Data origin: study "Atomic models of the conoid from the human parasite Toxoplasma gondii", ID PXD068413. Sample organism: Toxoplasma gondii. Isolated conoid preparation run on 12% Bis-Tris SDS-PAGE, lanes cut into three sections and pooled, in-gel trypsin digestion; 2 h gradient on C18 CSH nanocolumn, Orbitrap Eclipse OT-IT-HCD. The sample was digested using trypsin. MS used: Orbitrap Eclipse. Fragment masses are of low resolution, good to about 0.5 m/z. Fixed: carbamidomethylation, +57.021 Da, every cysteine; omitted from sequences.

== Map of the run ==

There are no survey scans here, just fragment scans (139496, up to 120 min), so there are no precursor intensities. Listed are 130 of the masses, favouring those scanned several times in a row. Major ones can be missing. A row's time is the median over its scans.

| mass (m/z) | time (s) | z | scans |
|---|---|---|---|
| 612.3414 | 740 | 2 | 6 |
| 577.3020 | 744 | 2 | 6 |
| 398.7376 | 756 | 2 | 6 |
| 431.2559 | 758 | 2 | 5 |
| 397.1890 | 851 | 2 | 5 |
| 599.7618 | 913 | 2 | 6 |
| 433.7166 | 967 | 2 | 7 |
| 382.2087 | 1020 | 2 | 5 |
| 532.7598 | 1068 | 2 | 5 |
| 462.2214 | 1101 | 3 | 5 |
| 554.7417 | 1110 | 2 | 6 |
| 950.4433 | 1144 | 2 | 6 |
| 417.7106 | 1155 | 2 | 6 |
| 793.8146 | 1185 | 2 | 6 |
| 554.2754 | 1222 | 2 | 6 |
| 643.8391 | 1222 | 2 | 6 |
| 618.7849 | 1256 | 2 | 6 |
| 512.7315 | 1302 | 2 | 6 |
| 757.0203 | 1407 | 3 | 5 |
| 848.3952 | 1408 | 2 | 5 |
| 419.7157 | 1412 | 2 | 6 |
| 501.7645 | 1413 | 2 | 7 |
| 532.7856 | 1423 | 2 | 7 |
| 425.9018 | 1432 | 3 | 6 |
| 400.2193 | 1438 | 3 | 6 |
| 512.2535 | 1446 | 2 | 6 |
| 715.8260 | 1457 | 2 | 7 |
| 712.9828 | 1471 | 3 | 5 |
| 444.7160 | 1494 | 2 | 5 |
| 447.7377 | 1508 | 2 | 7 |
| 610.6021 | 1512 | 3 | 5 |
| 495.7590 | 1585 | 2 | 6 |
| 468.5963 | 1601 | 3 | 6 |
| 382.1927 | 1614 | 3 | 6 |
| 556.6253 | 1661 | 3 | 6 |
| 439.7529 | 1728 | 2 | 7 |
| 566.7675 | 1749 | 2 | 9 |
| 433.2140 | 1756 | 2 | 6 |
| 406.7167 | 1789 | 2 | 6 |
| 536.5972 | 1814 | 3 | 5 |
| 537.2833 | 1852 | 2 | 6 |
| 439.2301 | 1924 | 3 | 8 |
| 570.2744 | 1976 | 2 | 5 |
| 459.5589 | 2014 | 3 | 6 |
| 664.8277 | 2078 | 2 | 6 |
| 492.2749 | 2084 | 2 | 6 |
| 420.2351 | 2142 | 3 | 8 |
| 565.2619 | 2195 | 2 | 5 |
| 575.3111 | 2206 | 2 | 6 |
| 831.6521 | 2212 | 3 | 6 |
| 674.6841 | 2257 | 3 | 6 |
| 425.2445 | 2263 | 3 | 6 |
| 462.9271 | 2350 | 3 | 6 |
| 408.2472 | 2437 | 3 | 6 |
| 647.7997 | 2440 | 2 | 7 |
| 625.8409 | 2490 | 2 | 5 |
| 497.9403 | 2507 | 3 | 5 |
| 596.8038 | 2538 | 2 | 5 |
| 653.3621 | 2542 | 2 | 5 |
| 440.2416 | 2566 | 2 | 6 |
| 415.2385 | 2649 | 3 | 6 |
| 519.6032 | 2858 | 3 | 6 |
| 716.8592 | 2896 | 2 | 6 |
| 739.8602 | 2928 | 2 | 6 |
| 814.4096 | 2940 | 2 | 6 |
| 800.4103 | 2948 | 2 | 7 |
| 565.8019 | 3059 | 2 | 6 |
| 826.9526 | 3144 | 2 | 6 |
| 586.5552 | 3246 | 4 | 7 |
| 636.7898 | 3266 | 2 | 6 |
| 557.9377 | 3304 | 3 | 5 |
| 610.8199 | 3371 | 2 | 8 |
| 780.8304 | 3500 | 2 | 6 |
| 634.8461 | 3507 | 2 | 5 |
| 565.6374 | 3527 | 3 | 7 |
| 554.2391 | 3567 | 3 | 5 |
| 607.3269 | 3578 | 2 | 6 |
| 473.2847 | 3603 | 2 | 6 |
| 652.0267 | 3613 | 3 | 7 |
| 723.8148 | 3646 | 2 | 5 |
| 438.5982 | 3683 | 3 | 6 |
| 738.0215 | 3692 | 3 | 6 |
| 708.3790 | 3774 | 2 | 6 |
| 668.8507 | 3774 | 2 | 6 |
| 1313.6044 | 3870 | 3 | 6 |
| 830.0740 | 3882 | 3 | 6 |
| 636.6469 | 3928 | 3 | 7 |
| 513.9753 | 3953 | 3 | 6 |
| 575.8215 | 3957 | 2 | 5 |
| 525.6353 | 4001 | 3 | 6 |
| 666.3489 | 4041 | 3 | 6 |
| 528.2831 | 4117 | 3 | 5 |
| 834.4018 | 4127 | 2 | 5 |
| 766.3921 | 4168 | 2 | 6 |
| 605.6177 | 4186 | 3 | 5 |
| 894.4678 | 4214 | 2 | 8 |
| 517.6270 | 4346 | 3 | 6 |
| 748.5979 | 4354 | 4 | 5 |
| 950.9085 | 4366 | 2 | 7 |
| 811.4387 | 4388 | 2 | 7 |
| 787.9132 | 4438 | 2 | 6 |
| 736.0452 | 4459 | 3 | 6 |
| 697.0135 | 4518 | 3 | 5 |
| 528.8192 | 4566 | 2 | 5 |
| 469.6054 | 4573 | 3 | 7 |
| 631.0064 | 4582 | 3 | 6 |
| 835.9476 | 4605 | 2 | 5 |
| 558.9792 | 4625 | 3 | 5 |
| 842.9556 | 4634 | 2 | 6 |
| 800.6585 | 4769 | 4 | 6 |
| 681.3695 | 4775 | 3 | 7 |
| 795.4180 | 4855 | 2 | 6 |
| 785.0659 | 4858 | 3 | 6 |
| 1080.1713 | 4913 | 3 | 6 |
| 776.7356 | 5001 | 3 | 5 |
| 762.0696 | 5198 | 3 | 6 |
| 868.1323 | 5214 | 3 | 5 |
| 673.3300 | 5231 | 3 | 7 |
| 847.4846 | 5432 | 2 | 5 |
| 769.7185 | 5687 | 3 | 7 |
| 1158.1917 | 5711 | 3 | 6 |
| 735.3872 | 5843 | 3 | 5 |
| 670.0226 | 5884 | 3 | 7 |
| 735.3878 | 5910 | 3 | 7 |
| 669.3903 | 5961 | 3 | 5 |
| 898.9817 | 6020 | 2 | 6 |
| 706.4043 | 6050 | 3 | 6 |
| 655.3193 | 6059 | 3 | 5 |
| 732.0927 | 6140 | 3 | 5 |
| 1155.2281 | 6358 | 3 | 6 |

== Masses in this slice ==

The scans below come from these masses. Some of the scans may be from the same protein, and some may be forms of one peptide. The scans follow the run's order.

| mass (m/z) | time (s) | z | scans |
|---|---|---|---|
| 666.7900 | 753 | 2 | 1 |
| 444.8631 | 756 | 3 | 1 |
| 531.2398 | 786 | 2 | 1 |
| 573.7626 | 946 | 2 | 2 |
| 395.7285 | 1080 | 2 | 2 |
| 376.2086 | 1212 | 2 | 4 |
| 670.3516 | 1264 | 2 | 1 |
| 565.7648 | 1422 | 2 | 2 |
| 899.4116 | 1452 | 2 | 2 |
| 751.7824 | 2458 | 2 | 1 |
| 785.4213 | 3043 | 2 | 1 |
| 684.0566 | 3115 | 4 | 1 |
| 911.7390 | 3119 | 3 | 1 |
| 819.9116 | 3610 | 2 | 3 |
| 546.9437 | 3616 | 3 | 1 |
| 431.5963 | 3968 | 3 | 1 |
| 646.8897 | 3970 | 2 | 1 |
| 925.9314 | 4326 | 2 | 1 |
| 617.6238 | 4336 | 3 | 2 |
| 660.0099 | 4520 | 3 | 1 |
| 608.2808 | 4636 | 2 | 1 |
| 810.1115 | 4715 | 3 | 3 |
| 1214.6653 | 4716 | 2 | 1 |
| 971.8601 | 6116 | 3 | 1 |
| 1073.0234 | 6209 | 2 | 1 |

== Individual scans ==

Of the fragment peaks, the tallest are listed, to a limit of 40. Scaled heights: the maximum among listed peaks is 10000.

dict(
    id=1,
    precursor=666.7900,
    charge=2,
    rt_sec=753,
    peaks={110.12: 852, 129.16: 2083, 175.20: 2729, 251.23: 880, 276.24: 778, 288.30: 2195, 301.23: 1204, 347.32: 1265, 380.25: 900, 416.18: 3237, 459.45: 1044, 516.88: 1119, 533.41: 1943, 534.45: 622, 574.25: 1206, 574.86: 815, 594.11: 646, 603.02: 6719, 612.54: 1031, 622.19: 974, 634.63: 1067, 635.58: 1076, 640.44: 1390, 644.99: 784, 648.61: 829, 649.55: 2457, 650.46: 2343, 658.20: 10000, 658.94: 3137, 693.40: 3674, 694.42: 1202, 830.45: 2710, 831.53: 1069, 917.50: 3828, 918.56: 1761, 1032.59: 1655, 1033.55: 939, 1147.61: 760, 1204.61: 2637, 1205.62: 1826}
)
Proposed sequence: KGDDSHCWATR (99%)
Peak labels:
parent-H2O++	658.20
y10++	603.02
y7+	917.50
y5+	693.40
b4+	416.18
y1+	175.20
y6+	830.45
y10+	1204.61
y4+	533.41
y10+ 13C	1205.62
y7+ 13C	918.56
y8+	1032.59
b6+	640.44
y3+	347.32
y9++	574.25
b3+	301.23
y5+ 13C	694.42
y8++	516.88
y6+ 13C	831.53
y7++	459.45
y8+ 13C	1033.55
Imm-H	110.12
y2+	276.24
y9+	1147.61
y10-H2O++	594.11
y4+ 13C	534.45

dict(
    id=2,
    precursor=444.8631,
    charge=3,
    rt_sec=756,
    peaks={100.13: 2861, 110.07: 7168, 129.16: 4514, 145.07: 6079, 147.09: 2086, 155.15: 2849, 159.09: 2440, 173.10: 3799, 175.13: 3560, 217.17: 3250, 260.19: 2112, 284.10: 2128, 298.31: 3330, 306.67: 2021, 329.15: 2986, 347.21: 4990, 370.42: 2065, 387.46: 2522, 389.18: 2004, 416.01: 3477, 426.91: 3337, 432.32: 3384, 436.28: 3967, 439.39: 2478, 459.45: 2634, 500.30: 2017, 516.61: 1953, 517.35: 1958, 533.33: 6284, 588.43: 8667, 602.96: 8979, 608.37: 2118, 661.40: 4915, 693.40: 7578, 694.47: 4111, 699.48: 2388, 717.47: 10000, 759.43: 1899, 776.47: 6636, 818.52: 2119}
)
The same neutral mass as scan 1, in a different charge state and at about the same time. Recurring here: scan 1's y1+, y3+, y4+, y5+, y7++, y8++ and y10++.
Proposed sequence: KGDDSHCWATR (99%)
Peak labels:
y10++	602.96
y5+	693.40
Imm-H	110.07
y4+	533.33
y3+	347.21
y5+ 13C	694.47
y1+	175.13
y6++	416.01
y7++	459.45
Imm-W	159.09
b3-NH3+	284.10
y7+++	306.67
y8++	516.61

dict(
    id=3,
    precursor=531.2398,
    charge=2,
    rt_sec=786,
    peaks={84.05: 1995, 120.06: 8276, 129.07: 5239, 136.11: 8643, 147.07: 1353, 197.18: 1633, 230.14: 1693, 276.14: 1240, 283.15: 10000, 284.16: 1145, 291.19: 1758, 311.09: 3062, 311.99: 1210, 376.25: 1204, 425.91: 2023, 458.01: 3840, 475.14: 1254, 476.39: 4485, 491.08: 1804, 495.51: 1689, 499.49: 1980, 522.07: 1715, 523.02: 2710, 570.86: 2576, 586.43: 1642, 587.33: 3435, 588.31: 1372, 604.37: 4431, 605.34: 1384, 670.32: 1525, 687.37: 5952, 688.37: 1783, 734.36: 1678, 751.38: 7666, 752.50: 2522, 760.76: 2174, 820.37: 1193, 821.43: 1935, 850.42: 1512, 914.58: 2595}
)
Proposed sequence: FYM[Oxidation]QGQGSK (99%)
Peak labels:
a2+	283.15
Imm-Y	136.11
y7+	751.38
y1-H2O+	129.07
y5+	476.39
y6+	604.37
b3+ or y8++	458.01
b2+	311.09
y8+	914.58
y7+ 13C	752.50
y3+	291.19
parent-H2O++	522.07
y7-NH3+	734.36
b4+ or y6-H2O+	586.43
y6+ 13C	605.34
y1+	147.07
y7++	376.25

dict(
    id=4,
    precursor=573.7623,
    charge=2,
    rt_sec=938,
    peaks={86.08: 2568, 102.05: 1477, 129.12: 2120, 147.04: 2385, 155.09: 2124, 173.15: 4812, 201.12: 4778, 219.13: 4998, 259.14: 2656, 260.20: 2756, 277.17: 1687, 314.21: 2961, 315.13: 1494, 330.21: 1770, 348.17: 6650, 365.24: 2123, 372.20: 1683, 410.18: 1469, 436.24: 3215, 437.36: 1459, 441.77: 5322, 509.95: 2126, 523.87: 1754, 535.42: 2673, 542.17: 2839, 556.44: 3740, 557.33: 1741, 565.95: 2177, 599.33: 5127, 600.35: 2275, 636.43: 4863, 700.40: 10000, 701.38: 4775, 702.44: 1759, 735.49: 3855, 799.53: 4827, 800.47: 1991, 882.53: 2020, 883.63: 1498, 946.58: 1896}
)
Proposed sequence: AEM[Oxidation]VTYAM[Oxidation]AK (99%)
Peak labels:
y6+	700.40
b3+	348.17
y5+	599.33
y7+	799.53
a2+	173.15
b2+	201.12
y6+ 13C	701.38
y4+	436.24
y1+	147.04
y5+ 13C	600.35
y3+	365.24
y1-H2O+	129.12
y7+ 13C	800.47
y8+	946.58
b3-H2O+	330.21

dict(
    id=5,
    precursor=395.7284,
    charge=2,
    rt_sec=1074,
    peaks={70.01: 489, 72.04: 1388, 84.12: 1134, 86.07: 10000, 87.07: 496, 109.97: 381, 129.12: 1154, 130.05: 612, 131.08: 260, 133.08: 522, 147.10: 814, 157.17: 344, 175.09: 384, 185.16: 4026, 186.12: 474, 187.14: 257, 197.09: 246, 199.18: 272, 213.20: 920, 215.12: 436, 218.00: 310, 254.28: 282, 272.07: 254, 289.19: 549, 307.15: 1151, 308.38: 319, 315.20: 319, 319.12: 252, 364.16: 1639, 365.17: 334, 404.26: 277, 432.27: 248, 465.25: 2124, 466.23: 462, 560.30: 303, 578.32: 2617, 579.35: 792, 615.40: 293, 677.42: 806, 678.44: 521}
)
Proposed sequence: IVLTGCK (99%)
Peak labels:
a2+	185.16
y5+	578.32
y4+	465.25
y3+	364.16
Imm-V	72.04
y1-H2O+	129.12
y2+	307.15
b2+	213.20
y1+	147.10
y6+	677.42
y5+ 13C	579.35
y2-H2O+	289.19
y3+ 13C	365.17
y5-H2O+	560.30

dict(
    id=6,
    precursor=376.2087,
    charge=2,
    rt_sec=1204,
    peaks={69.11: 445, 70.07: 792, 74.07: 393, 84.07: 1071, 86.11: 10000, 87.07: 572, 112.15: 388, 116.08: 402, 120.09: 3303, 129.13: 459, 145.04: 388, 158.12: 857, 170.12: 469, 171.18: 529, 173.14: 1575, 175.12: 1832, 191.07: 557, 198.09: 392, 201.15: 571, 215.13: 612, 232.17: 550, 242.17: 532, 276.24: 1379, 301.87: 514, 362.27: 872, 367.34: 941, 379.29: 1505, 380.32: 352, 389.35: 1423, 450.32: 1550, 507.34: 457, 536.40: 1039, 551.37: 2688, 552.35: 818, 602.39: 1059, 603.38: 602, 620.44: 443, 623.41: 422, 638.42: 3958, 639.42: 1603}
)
Proposed sequence: ISTAFGR (95%)
Peak labels:
y6+	638.42
Imm-F	120.09
y5+	551.37
y1+	175.12
y6+ 13C	639.42
a2+	173.14
y4+	450.32
y3+	379.29
y5++	276.24
parent-H2O++	367.34
y3-NH3+	362.27
y1-NH3+	158.12
y5+ 13C	552.35
y2-NH3+	215.13
b2+	201.15
y2+	232.17
y6-H2O+	620.44
y3+ 13C	380.32

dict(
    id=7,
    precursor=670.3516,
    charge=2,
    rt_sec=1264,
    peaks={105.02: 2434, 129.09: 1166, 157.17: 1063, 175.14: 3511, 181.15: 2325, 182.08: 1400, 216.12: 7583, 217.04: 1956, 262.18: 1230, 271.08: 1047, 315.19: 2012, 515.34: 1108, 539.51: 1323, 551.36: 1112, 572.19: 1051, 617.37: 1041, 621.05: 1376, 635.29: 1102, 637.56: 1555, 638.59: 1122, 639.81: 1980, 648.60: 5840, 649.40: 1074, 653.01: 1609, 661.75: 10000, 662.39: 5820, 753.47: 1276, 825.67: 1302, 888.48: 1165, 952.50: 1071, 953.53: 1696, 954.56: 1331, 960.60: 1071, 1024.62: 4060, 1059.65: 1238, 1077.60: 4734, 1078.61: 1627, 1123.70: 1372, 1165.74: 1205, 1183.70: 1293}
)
Proposed sequence: RATGESTTFTIR (90%)
Peak labels:
parent-H2O++	661.75
y1+	175.14
y5+	637.56
y7+	825.67
y11+	1183.70
b11+	1165.74
a1+	129.09
b5+	515.34
y1-H2O+	157.17

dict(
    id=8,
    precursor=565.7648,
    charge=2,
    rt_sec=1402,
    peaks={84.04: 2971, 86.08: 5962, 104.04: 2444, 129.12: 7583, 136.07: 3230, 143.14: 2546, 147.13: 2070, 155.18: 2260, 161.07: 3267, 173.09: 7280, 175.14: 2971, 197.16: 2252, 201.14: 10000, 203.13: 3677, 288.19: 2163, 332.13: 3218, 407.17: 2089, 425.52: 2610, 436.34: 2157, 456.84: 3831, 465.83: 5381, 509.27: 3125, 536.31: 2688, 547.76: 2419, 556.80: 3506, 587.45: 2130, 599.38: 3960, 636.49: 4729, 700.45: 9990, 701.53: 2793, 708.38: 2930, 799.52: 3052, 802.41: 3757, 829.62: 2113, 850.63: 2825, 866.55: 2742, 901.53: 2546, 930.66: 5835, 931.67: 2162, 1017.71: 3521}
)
Against scan 4, this peptide measures about 15.99 Da lighter. Shared peaks include that scan's b2+, y1+, y4+, y5+, y6+ and y7+. Moved by the same mass: that scan's b3+ to 332.13, y8+ to 930.66.
Proposed sequence: AEMVTYAM[Oxidation]AK (99%)
Peak labels:
b2+	201.14
y6+	700.45
y1-H2O+	129.12
a2+	173.09
y8+	930.66
y8++	465.83
y5+	599.38
parent-H2O++	556.80
Imm-Y	136.07
b3+	332.13
y7+	799.52
y6+ 13C	701.53
Imm-M	104.04
y8+ 13C	931.67
y4+	436.34
y1+	147.13

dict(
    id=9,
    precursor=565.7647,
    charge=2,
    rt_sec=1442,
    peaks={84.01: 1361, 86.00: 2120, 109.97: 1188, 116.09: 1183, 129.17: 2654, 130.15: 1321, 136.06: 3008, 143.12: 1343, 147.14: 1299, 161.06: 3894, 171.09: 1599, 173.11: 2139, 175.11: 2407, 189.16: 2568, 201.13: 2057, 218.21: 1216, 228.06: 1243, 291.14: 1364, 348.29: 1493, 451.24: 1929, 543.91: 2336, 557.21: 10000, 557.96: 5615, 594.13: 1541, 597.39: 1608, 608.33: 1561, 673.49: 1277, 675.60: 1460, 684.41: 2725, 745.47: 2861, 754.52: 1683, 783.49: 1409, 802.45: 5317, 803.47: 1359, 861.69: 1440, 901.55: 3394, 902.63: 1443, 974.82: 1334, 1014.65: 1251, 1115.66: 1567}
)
Compared with scan 4, the neutral mass is about 16.00 Da lighter. The peaks in common include that scan's b2+, b3+ and y1+. Moved by the same mass: that scan's y6+ to 684.41, y7+ to 783.49.
Proposed sequence: AEM[Oxidation]VTYAMAK (99%)
Peak labels:
parent-H2O++	557.21
Imm-Y	136.06
y6+	684.41
y1-H2O+	129.17
a2+	173.11
b2+	201.13
b3+	348.29
y7+	783.49
y1+	147.14
y2+	218.21

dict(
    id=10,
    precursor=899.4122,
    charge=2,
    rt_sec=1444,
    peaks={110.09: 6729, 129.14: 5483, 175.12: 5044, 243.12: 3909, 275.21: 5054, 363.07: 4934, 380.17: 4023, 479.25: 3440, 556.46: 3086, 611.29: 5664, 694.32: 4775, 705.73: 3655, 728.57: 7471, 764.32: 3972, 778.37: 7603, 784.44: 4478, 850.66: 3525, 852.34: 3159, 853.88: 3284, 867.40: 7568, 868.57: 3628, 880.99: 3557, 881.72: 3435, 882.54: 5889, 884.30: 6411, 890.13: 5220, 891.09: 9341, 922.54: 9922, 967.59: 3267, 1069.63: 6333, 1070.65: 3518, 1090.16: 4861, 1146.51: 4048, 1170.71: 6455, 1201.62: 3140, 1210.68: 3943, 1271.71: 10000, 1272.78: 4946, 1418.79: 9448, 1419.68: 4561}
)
Proposed sequence: QNHFTTFASSSTNAER (99%)
Peak labels:
y12+	1271.71
y9+	922.54
y13+	1418.79
y14++	778.37
Imm-H	110.09
y11+	1170.71
y10+	1069.63
y1+	175.12
y12+ 13C	1272.78
y13+ 13C	1419.68
b3+	380.17
y7+	764.32
b2+	243.12
y10+ 13C	1070.65

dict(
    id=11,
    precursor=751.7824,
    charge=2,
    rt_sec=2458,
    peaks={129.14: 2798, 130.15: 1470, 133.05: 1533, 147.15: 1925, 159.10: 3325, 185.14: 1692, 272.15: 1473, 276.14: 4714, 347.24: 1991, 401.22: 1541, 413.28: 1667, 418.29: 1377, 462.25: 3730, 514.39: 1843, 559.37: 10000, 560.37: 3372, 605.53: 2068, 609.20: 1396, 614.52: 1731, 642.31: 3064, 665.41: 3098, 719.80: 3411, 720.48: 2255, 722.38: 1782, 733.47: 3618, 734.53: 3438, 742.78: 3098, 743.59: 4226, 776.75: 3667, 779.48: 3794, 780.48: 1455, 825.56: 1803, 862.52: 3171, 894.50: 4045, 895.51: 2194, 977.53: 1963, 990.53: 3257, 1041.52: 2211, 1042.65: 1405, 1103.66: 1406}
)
Proposed sequence: CDWM[Oxidation]DGYPDAEK (99%)
Peak labels:
y5+	559.37
b2+	276.14
y8+	894.50
y7+	779.48
b3+ or y4+	462.25
y5+ 13C	560.37
Imm-W	159.10
parent-H2O++	742.78
y1-H2O+	129.14
y9+	1041.52
y8+ 13C	895.51
y10-H2O++	605.53
y3+	347.24
y1+	147.15
y6+	722.38
y10++	614.52
a1+	133.05
y7+ 13C	780.48
y9+ 13C	1042.65
b4+	609.20

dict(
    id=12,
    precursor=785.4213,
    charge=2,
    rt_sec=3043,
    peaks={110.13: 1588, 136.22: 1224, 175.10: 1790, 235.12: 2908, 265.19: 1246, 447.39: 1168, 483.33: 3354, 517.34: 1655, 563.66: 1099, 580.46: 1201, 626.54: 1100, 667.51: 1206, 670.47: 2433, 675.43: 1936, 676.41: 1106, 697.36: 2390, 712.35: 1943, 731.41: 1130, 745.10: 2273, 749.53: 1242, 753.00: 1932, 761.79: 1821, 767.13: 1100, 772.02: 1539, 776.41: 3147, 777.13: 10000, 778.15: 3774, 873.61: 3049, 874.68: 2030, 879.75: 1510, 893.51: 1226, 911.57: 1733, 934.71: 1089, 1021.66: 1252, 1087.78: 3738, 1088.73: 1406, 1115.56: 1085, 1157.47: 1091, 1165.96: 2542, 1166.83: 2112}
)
Proposed sequence: RGGPDVDASAVILGSR (90%)
Peak labels:
y11+	1087.78
b5+	483.33
parent-H2O++	776.41
y9+	873.61
b7+	697.36
y9+ 13C	874.68
y1+	175.10
y11+ 13C	1088.73
b13++ or y6-H2O+	626.54

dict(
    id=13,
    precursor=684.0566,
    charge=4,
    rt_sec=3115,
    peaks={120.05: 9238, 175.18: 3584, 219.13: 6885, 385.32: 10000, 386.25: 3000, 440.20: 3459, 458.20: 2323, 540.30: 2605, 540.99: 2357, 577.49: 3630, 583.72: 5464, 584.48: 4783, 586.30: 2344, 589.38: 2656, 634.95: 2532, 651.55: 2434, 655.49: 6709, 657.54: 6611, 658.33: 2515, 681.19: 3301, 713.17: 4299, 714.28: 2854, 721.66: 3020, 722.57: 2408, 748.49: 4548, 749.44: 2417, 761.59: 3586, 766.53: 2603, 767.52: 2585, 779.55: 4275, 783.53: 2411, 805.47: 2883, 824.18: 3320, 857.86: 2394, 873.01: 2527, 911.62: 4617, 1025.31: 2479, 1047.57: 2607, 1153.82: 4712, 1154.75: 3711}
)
Proposed sequence: VFSTHLTFNEDEM[Oxidation]SCNGPHEPIR (99%)
Peak labels:
y3+	385.32
Imm-F	120.05
a2+	219.13
y11++	657.54
y6+	748.49
y13++	779.55
y1+	175.18
y18+++ or y12++	721.66
y3+ 13C	386.25
y7+	805.47
b9+	1047.57
y9++	540.30
y17++	1025.31
y5+	651.55
y6+ 13C	749.44

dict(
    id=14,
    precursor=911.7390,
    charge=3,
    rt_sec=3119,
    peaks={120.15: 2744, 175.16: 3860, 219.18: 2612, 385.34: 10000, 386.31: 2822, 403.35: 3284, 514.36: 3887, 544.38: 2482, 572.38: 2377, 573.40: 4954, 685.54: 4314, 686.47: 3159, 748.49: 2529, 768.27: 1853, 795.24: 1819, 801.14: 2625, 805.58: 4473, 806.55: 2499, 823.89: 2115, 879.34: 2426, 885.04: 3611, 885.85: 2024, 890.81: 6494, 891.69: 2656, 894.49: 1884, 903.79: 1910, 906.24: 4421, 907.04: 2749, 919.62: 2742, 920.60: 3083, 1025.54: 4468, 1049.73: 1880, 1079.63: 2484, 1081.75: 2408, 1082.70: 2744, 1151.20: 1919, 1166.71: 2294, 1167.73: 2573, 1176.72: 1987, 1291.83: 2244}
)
The same neutral mass as scan 13, at another charge and at about the same time. Shared peaks include that scan's y1+, y3+, y6+ and y7+.
Proposed sequence: VFSTHLTFNEDEM[Oxidation]SCNGPHEPIR (99%)
Peak labels:
y3+	385.34
y7+	805.58
b6+	685.54
y4+	514.36
y1+	175.16
y7++	403.35
y3+ 13C	386.31
Imm-F	120.15
y8+	919.62
y20+++	801.14
a2+	219.18
y6+	748.49
y7+ 13C	806.55
y9+	1079.63
a5+	544.38
y18++	1081.75
b5+	572.38
y10+	1166.71
b11+	1291.83
b10+	1176.72

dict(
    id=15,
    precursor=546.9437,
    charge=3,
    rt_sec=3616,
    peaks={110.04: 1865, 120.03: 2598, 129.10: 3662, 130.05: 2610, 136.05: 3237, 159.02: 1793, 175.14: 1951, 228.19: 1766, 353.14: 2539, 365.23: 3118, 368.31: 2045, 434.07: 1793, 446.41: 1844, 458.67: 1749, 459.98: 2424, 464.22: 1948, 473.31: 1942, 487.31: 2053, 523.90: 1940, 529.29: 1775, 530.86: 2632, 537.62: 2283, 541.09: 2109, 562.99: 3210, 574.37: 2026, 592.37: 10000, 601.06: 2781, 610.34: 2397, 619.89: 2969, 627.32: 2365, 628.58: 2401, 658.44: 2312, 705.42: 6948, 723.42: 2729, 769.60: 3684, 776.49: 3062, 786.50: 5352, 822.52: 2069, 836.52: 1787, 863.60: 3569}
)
Proposed sequence: LNESM[Oxidation]NASAIGAVFAK (99%)
Peak labels:
y6+	592.37
y7+ or b6+	705.42
y1-H2O+	129.10
y9+	863.60
y3+	365.23
y8+ or b7+	776.49
Imm-F	120.03
parent-H2O+++	541.09
y6-H2O+ or b5-NH3+	574.37
y4+	464.22
y4-H2O+	446.41
b2+	228.19

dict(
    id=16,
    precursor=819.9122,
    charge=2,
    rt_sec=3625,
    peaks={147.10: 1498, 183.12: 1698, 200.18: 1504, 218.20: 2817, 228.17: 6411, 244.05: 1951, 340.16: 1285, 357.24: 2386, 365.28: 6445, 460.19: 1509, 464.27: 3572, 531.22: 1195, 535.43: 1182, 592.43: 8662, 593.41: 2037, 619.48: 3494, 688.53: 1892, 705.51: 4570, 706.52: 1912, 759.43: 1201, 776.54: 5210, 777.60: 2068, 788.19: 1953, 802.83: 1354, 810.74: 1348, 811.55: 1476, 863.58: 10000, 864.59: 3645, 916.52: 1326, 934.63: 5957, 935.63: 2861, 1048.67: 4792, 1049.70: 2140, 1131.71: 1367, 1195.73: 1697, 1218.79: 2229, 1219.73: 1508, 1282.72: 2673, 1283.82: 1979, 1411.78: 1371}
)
The same neutral mass as scan 15, in a different charge state and at about the same time. Recurring here: that scan's b2+, y3+, y4+, y6+ and y9+.
Proposed sequence: LNESM[Oxidation]NASAIGAVFAK (99%)
Peak labels:
y9+	863.58
y6+	592.43
y3+	365.28
b2+	228.17
y10+	934.63
y8+	776.54
y11+	1048.67
y7+	705.51
y9+ 13C	864.59
y4+	464.27
y10+ 13C	935.63
y2+	218.20
y13+	1282.72
b3+	357.24
y11+ 13C	1049.70
y8+ 13C	777.60
y6+ 13C	593.41
y13+ 13C	1283.82
y7+ 13C	706.52
y7-NH3+ or b6-NH3+	688.53
y12+	1195.73
a2+ or y2-H2O+	200.18
y1+	147.10
y14+	1411.78
parent-H2O++	810.74
b9-H2O+ or y10-H2O+	916.52
b3-NH3+	340.16
b7-NH3+ or y8-NH3+	759.43
y5+	535.43

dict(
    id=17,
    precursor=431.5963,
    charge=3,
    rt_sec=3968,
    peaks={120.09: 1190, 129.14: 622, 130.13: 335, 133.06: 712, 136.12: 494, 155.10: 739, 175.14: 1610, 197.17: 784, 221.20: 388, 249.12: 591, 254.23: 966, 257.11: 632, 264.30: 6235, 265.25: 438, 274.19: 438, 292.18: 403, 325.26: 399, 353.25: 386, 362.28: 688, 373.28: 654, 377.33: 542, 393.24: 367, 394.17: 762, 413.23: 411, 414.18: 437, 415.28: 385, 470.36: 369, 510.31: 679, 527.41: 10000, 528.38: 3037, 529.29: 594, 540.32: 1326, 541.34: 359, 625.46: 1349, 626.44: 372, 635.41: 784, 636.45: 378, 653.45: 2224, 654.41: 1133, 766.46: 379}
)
Proposed sequence: KYTFLLPGVVR (99%)
Peak labels:
y5+	527.41
y5++	264.30
y5+ 13C	528.38
b5+	653.45
y1+	175.14
b4+	540.32
Imm-F	120.09
b5+ 13C	654.41
b3++	197.17
b5-H2O+	635.41
y3+	373.28
y7++	377.33
Imm-Y	136.12
y4-NH3+	413.23
b2+	292.18
b6+	766.46
b5-H2O+ 13C	636.45
b3+	393.24
b4+ 13C	541.34

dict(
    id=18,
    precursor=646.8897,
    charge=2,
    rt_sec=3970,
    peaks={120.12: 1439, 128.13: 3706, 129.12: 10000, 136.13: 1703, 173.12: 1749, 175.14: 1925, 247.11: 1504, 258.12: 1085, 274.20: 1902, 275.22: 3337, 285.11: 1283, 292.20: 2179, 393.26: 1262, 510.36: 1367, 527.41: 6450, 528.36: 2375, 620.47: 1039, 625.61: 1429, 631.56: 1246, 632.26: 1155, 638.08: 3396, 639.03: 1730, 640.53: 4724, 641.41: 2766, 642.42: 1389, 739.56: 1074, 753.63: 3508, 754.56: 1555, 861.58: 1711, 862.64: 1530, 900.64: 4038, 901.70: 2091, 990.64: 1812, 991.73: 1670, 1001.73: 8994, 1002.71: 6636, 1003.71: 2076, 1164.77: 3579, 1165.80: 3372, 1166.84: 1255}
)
The same neutral mass as scan 17, at another charge and at about the same time. Recurring here: scan 17's b2+, b3+, y1+ and y5+.
Proposed sequence: KYTFLLPGVVR (99%)
Peak labels:
y9+	1001.73
y9+ 13C	1002.71
y5+	527.41
y6+	640.53
y8+	900.64
y10+	1164.77
y7+	753.63
parent-H2O++	638.08
b2-NH3+	275.22
y5+ 13C	528.36
b2+	292.20
y8+ 13C	901.70
y1+	175.14
b2-H2O+ or y2+	274.20
Imm-Y	136.13
y7+ 13C	754.56
Imm-F	120.12
y5-NH3+ or b9++	510.36
b3+	393.26

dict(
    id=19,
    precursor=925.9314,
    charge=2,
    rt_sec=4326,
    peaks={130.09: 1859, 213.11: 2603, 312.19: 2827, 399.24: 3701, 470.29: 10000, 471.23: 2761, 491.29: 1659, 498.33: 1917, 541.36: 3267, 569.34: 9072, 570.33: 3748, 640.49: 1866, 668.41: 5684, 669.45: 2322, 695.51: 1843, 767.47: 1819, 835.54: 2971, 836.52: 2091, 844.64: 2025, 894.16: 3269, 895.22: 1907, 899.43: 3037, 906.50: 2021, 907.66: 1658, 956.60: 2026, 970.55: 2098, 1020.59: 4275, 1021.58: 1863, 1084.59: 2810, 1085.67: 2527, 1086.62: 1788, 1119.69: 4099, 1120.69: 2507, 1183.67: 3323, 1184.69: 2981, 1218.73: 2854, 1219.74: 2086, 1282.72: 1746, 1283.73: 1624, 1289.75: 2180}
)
Proposed sequence: VPDWAVVNAGM[Oxidation]GM[Oxidation]WTGK (99%)
Peak labels:
a4+	470.29
b5+	569.34
b6+	668.41
b5+ 13C	570.33
y11+	1183.67
a5+	541.36
y8+	899.43
y11+ 13C	1184.69
b3+	312.19
y10+	1084.59
b6+ 13C	669.45
y9+	970.55
b4+	498.33
a6+	640.49
y1-NH3+	130.09
y6+	695.51
b7+	767.47
y12+	1282.72
y4+	491.29
y12+ 13C	1283.73

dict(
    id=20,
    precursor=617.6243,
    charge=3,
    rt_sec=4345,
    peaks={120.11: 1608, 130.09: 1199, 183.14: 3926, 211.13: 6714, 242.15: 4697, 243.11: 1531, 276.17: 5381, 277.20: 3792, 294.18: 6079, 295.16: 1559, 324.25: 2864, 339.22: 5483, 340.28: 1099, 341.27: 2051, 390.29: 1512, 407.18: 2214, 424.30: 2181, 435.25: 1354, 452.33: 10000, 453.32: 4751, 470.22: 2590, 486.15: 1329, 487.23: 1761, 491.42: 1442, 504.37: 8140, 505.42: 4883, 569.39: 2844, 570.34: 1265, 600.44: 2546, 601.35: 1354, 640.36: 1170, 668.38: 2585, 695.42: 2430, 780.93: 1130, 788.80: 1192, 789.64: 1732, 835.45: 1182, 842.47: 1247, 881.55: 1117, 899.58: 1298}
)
Same neutral mass as scan 19, at another charge and at about the same time. The peaks in common include scan 19's b5+, b6+, y4+, y6+ and y8+.
Proposed sequence: VPDWAVVNAGM[Oxidation]GM[Oxidation]WTGK (90%)
Peak labels:
b3-H2O+	294.18
b5+	569.39
b6+	668.38
y6+	695.42
y4+	491.42
y9++	486.15
y8+	899.58
b5+ 13C	570.34
y7+	842.47
y1-NH3+	130.09
b8+	881.55

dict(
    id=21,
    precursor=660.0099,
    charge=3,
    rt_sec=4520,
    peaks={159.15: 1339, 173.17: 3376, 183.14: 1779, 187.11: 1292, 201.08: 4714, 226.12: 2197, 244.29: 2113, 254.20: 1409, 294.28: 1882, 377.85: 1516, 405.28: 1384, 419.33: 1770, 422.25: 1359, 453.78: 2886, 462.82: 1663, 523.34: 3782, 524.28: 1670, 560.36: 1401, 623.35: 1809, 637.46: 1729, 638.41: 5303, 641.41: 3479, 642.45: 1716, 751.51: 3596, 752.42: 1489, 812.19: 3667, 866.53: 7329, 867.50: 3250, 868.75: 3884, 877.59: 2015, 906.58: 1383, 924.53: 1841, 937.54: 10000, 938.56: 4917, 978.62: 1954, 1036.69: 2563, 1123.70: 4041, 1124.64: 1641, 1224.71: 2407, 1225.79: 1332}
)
Proposed sequence: VTASGPQLTSVADLDTQFK (99%)
Peak labels:
y8+	937.54
y7+	866.53
y5+	638.41
y8+ 13C	938.56
b2+	201.08
y10+	1123.70
y4+	523.34
y6+	751.51
b7+	641.41
a2+	173.17
y7+ 13C	867.50
y9+	1036.69
y11+	1224.71
a3+	244.29
y2+	294.28
b10-H2O+	924.53
b7-H2O+	623.35
b2-H2O+	183.14
b9-H2O++	419.33
b7+ 13C	642.45
y4+ 13C	524.28
b10-H2O++	462.82
y10+ 13C	1124.64
b8++	377.85
y6+ 13C	752.42
b3-H2O+	254.20
y3-NH3+	405.28
y3+	422.25
y11+ 13C	1225.79

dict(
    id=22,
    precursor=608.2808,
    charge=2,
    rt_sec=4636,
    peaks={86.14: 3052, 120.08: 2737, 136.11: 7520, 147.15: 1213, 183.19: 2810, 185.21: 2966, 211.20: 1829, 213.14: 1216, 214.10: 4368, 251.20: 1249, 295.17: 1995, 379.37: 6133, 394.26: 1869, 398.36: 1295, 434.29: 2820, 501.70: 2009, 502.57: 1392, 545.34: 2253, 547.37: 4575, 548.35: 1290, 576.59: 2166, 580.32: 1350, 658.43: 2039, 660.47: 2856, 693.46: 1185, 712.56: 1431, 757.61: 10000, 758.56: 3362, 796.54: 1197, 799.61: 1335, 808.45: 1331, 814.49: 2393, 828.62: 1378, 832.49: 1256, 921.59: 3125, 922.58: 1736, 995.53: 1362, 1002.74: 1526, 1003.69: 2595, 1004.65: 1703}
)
Proposed sequence: FM[Oxidation]LDLWCSK (90%)
Peak labels:
y7+	921.59
Imm-L/I	86.14
b2+	295.17
y3+	394.26
y7+ 13C	922.58
y4+	580.32
y6+	808.45
y1+	147.15
y5+	693.46

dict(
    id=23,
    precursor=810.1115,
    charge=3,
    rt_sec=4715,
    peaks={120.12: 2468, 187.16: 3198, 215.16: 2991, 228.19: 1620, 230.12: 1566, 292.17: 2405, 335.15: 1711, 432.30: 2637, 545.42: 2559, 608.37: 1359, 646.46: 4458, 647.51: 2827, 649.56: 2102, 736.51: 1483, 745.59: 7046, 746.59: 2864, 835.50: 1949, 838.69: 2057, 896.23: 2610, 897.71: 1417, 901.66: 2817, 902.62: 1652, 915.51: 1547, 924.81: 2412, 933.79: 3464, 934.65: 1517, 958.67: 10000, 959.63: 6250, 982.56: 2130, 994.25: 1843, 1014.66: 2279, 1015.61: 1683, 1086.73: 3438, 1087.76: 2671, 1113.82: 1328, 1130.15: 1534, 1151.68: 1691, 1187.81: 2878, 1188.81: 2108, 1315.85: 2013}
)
Proposed sequence: TIYQGPPTGVVQTQGGVVTLGSIR (99%)
Peak labels:
y10+	958.67
y7+	745.59
y10+ 13C	959.63
y6+	646.46
y19++	933.79
y11+	1086.73
a2+	187.16
b2+	215.16
y12+	1187.81
y7+ 13C	746.59
y9+	901.66
y11+ 13C	1087.76
y4+	432.30
y5+	545.42
y19-H2O++	924.81
b10+	1014.66
y12+ 13C	1188.81
y13-H2O++	649.56
y13+	1315.85
b10+ 13C	1015.61
y9+ 13C	902.62
b9+	915.51
b11+	1113.82

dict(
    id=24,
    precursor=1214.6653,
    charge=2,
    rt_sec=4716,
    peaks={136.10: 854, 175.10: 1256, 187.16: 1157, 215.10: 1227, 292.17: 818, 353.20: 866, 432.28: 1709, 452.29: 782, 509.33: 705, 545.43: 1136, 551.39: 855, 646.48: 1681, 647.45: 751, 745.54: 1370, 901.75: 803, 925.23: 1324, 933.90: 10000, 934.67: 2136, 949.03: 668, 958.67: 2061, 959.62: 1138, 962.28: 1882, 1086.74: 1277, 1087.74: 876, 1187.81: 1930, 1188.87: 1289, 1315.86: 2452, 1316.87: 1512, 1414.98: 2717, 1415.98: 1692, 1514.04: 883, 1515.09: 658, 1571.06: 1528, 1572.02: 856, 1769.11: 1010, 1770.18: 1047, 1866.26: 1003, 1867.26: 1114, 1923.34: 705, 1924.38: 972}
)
The same neutral mass as scan 23, at another charge and at about the same time. The peaks in common include scan 23's y6+, y7+, y9+, y10+, y11+, y12+, y13+ and y19++.
Proposed sequence: TIYQGPPTGVVQTQGGVVTLGSIR (99%)
Peak labels:
y19++	933.90
y14+	1414.98
y13+	1315.86
y10+	958.67
y12+	1187.81
y20++	962.28
y4+	432.28
y14+ 13C	1415.98
y6+	646.48
y16+	1571.06
y13+ 13C	1316.87
y7+	745.54
y12+ 13C	1188.87
y11+	1086.74
y1+	175.10
b2+	215.10
a2+	187.16
y10+ 13C	959.62
y5+	545.43
y19+ 13C	1867.26
y18+ 13C	1770.18
y18+	1769.11
y19+	1866.26
y20+ 13C	1924.38
y15+	1514.04
y11+ 13C	1087.74
y16+ 13C	1572.02
Imm-Y	136.10
y9+	901.75
y6+ 13C	647.45
y20+	1923.34
y15+ 13C	1515.09

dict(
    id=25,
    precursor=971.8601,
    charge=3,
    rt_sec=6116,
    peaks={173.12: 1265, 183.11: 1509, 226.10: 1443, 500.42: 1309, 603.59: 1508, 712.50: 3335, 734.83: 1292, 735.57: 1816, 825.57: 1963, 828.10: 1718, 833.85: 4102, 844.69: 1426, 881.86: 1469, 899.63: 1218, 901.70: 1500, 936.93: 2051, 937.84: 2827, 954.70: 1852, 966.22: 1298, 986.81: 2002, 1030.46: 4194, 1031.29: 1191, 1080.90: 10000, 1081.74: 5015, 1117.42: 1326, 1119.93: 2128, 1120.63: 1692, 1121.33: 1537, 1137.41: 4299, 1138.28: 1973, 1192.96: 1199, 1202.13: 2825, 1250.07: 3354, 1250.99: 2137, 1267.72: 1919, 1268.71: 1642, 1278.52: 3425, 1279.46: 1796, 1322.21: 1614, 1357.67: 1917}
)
Proposed sequence: VTASGPQLTSVADLDTQFKEIPDLVLR (99%)
Peak labels:
y19++	1080.90
y20++	1137.41
y18++	1030.46
y22+++ or b17-H2O++	833.85
y23++	1278.52
y22++	1250.07
y6+	712.50
y16++	936.93
y17++	986.81
y7+	825.57
y11+ or y25++	1357.67
y8+	954.70
b2-H2O+	183.11
y15++	901.70
y24+++	881.86
y4+	500.42
parent-H2O+++	966.22
a2+	173.12

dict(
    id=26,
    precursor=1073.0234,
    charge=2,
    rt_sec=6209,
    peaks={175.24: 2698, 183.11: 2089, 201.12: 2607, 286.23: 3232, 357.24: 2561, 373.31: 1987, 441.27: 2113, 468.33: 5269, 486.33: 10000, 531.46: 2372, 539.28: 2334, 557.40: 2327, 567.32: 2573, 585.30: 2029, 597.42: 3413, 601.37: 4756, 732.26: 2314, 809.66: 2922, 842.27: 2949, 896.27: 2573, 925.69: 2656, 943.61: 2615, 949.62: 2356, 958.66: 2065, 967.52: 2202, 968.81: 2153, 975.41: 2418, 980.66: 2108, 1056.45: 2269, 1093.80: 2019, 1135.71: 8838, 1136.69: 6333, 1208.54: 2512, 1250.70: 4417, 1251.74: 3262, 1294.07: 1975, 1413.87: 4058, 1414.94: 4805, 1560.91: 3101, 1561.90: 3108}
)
Proposed sequence: EALGDVFYDPASALVTSDFK (90%)
Peak labels:
b5+	486.33
y11+	1135.71
y11+ 13C	1136.69
b5-H2O+	468.33
y12+	1250.70
y13+	1413.87
y5+	597.42
y12+ 13C	1251.74
a3+	286.23
y14+ 13C	1561.90
y14+	1560.91
y7+	809.66
b2+	201.12
b6-H2O+	567.32
y9-H2O+	949.62
a6+	557.40
y9+	967.52
b2-H2O+	183.11
b6+	585.30

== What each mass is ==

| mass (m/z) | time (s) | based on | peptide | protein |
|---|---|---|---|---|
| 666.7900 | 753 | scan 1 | KGDDSHCWATR | Rhoptry neck protein RON5 (A0A7J6JVV9) |
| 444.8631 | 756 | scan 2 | KGDDSHCWATR | Rhoptry neck protein RON5 (A0A7J6JVV9) |
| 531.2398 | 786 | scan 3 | FYM[Oxidation]QGQGSK | Rhoptry neck protein RON5 (A0A7J6JVV9) |
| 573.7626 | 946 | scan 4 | AEM[Oxidation]VTYAM[Oxidation]AK | Rhoptry neck protein RON5 (A0A7J6JVV9) |
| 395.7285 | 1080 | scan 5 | IVLTGCK | Rhoptry neck protein RON5 (A0A7J6JVV9) |
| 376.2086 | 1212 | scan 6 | ISTAFGR | Rhoptry neck protein RON5 (A0A7J6JVV9) |
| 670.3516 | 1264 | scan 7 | RATGESTTFTIR | Rhoptry neck protein RON5 (A0A7J6JVV9) |
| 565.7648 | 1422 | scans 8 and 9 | AEMVTYAM[Oxidation]AK | Rhoptry neck protein RON5 (A0A7J6JVV9) |
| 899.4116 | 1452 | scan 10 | QNHFTTFASSSTNAER | Rhoptry neck protein RON5 (A0A7J6JVV9) |
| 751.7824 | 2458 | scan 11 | CDWM[Oxidation]DGYPDAEK | Rhoptry neck protein RON5 (A0A7J6JVV9) |
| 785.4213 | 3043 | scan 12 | RGGPDVDASAVILGSR | Rhoptry neck protein RON5 (A0A7J6JVV9) |
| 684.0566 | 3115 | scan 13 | VFSTHLTFNEDEM[Oxidation]SCNGPHEPIR | Rhoptry neck protein RON5 (A0A7J6JVV9) |
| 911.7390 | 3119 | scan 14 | VFSTHLTFNEDEM[Oxidation]SCNGPHEPIR | Rhoptry neck protein RON5 (A0A7J6JVV9) |
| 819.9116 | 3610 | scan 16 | LNESM[Oxidation]NASAIGAVFAK | Rhoptry neck protein RON5 (A0A7J6JVV9) |
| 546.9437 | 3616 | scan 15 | LNESM[Oxidation]NASAIGAVFAK | Rhoptry neck protein RON5 (A0A7J6JVV9) |
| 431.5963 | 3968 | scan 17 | KYTFLLPGVVR | Rhoptry neck protein RON5 (A0A7J6JVV9) |
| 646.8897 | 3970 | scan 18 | KYTFLLPGVVR | Rhoptry neck protein RON5 (A0A7J6JVV9) |
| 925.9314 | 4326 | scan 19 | VPDWAVVNAGM[Oxidation]GM[Oxidation]WTGK | Rhoptry neck protein RON5 (A0A7J6JVV9) |
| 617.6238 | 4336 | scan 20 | VPDWAVVNAGM[Oxidation]GM[Oxidation]WTGK | Rhoptry neck protein RON5 (A0A7J6JVV9) |
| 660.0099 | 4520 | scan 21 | VTASGPQLTSVADLDTQFK | Rhoptry neck protein RON5 (A0A7J6JVV9) |
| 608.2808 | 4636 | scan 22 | FM[Oxidation]LDLWCSK | Rhoptry neck protein RON5 (A0A7J6JVV9) |
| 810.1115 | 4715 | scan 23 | TIYQGPPTGVVQTQGGVVTLGSIR | Rhoptry neck protein RON5 (A0A7J6JVV9) |
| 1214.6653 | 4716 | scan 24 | TIYQGPPTGVVQTQGGVVTLGSIR | Rhoptry neck protein RON5 (A0A7J6JVV9) |
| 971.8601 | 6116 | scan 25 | VTASGPQLTSVADLDTQFKEIPDLVLR | Rhoptry neck protein RON5 (A0A7J6JVV9) |
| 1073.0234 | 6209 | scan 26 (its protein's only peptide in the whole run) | EALGDVFYDPASALVTSDFK | peptidylprolyl isomerase (A0A125YII8) (rests on one peptide) |

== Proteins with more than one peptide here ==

- Scans 1, 2, 3, 4, 5, 6, 7, 8, 9, 10, 11, 12, 13, 14, 15, 16, 17, 18, 19, 20, 21, 22, 23, 24 and 25: 17 peptides of Rhoptry neck protein RON5 (TGRH88_050950, A0A7J6JVV9). These scans cover residues 949-964, 1077-1085, 1142-1159, 1238-1249, 1331-1355, 1406-1417, 1423-1432, 1468-1474, 1482-1521, 1527-1542, 1549-1559, 1636-1659 and 1676-1702 of its 1702 residues.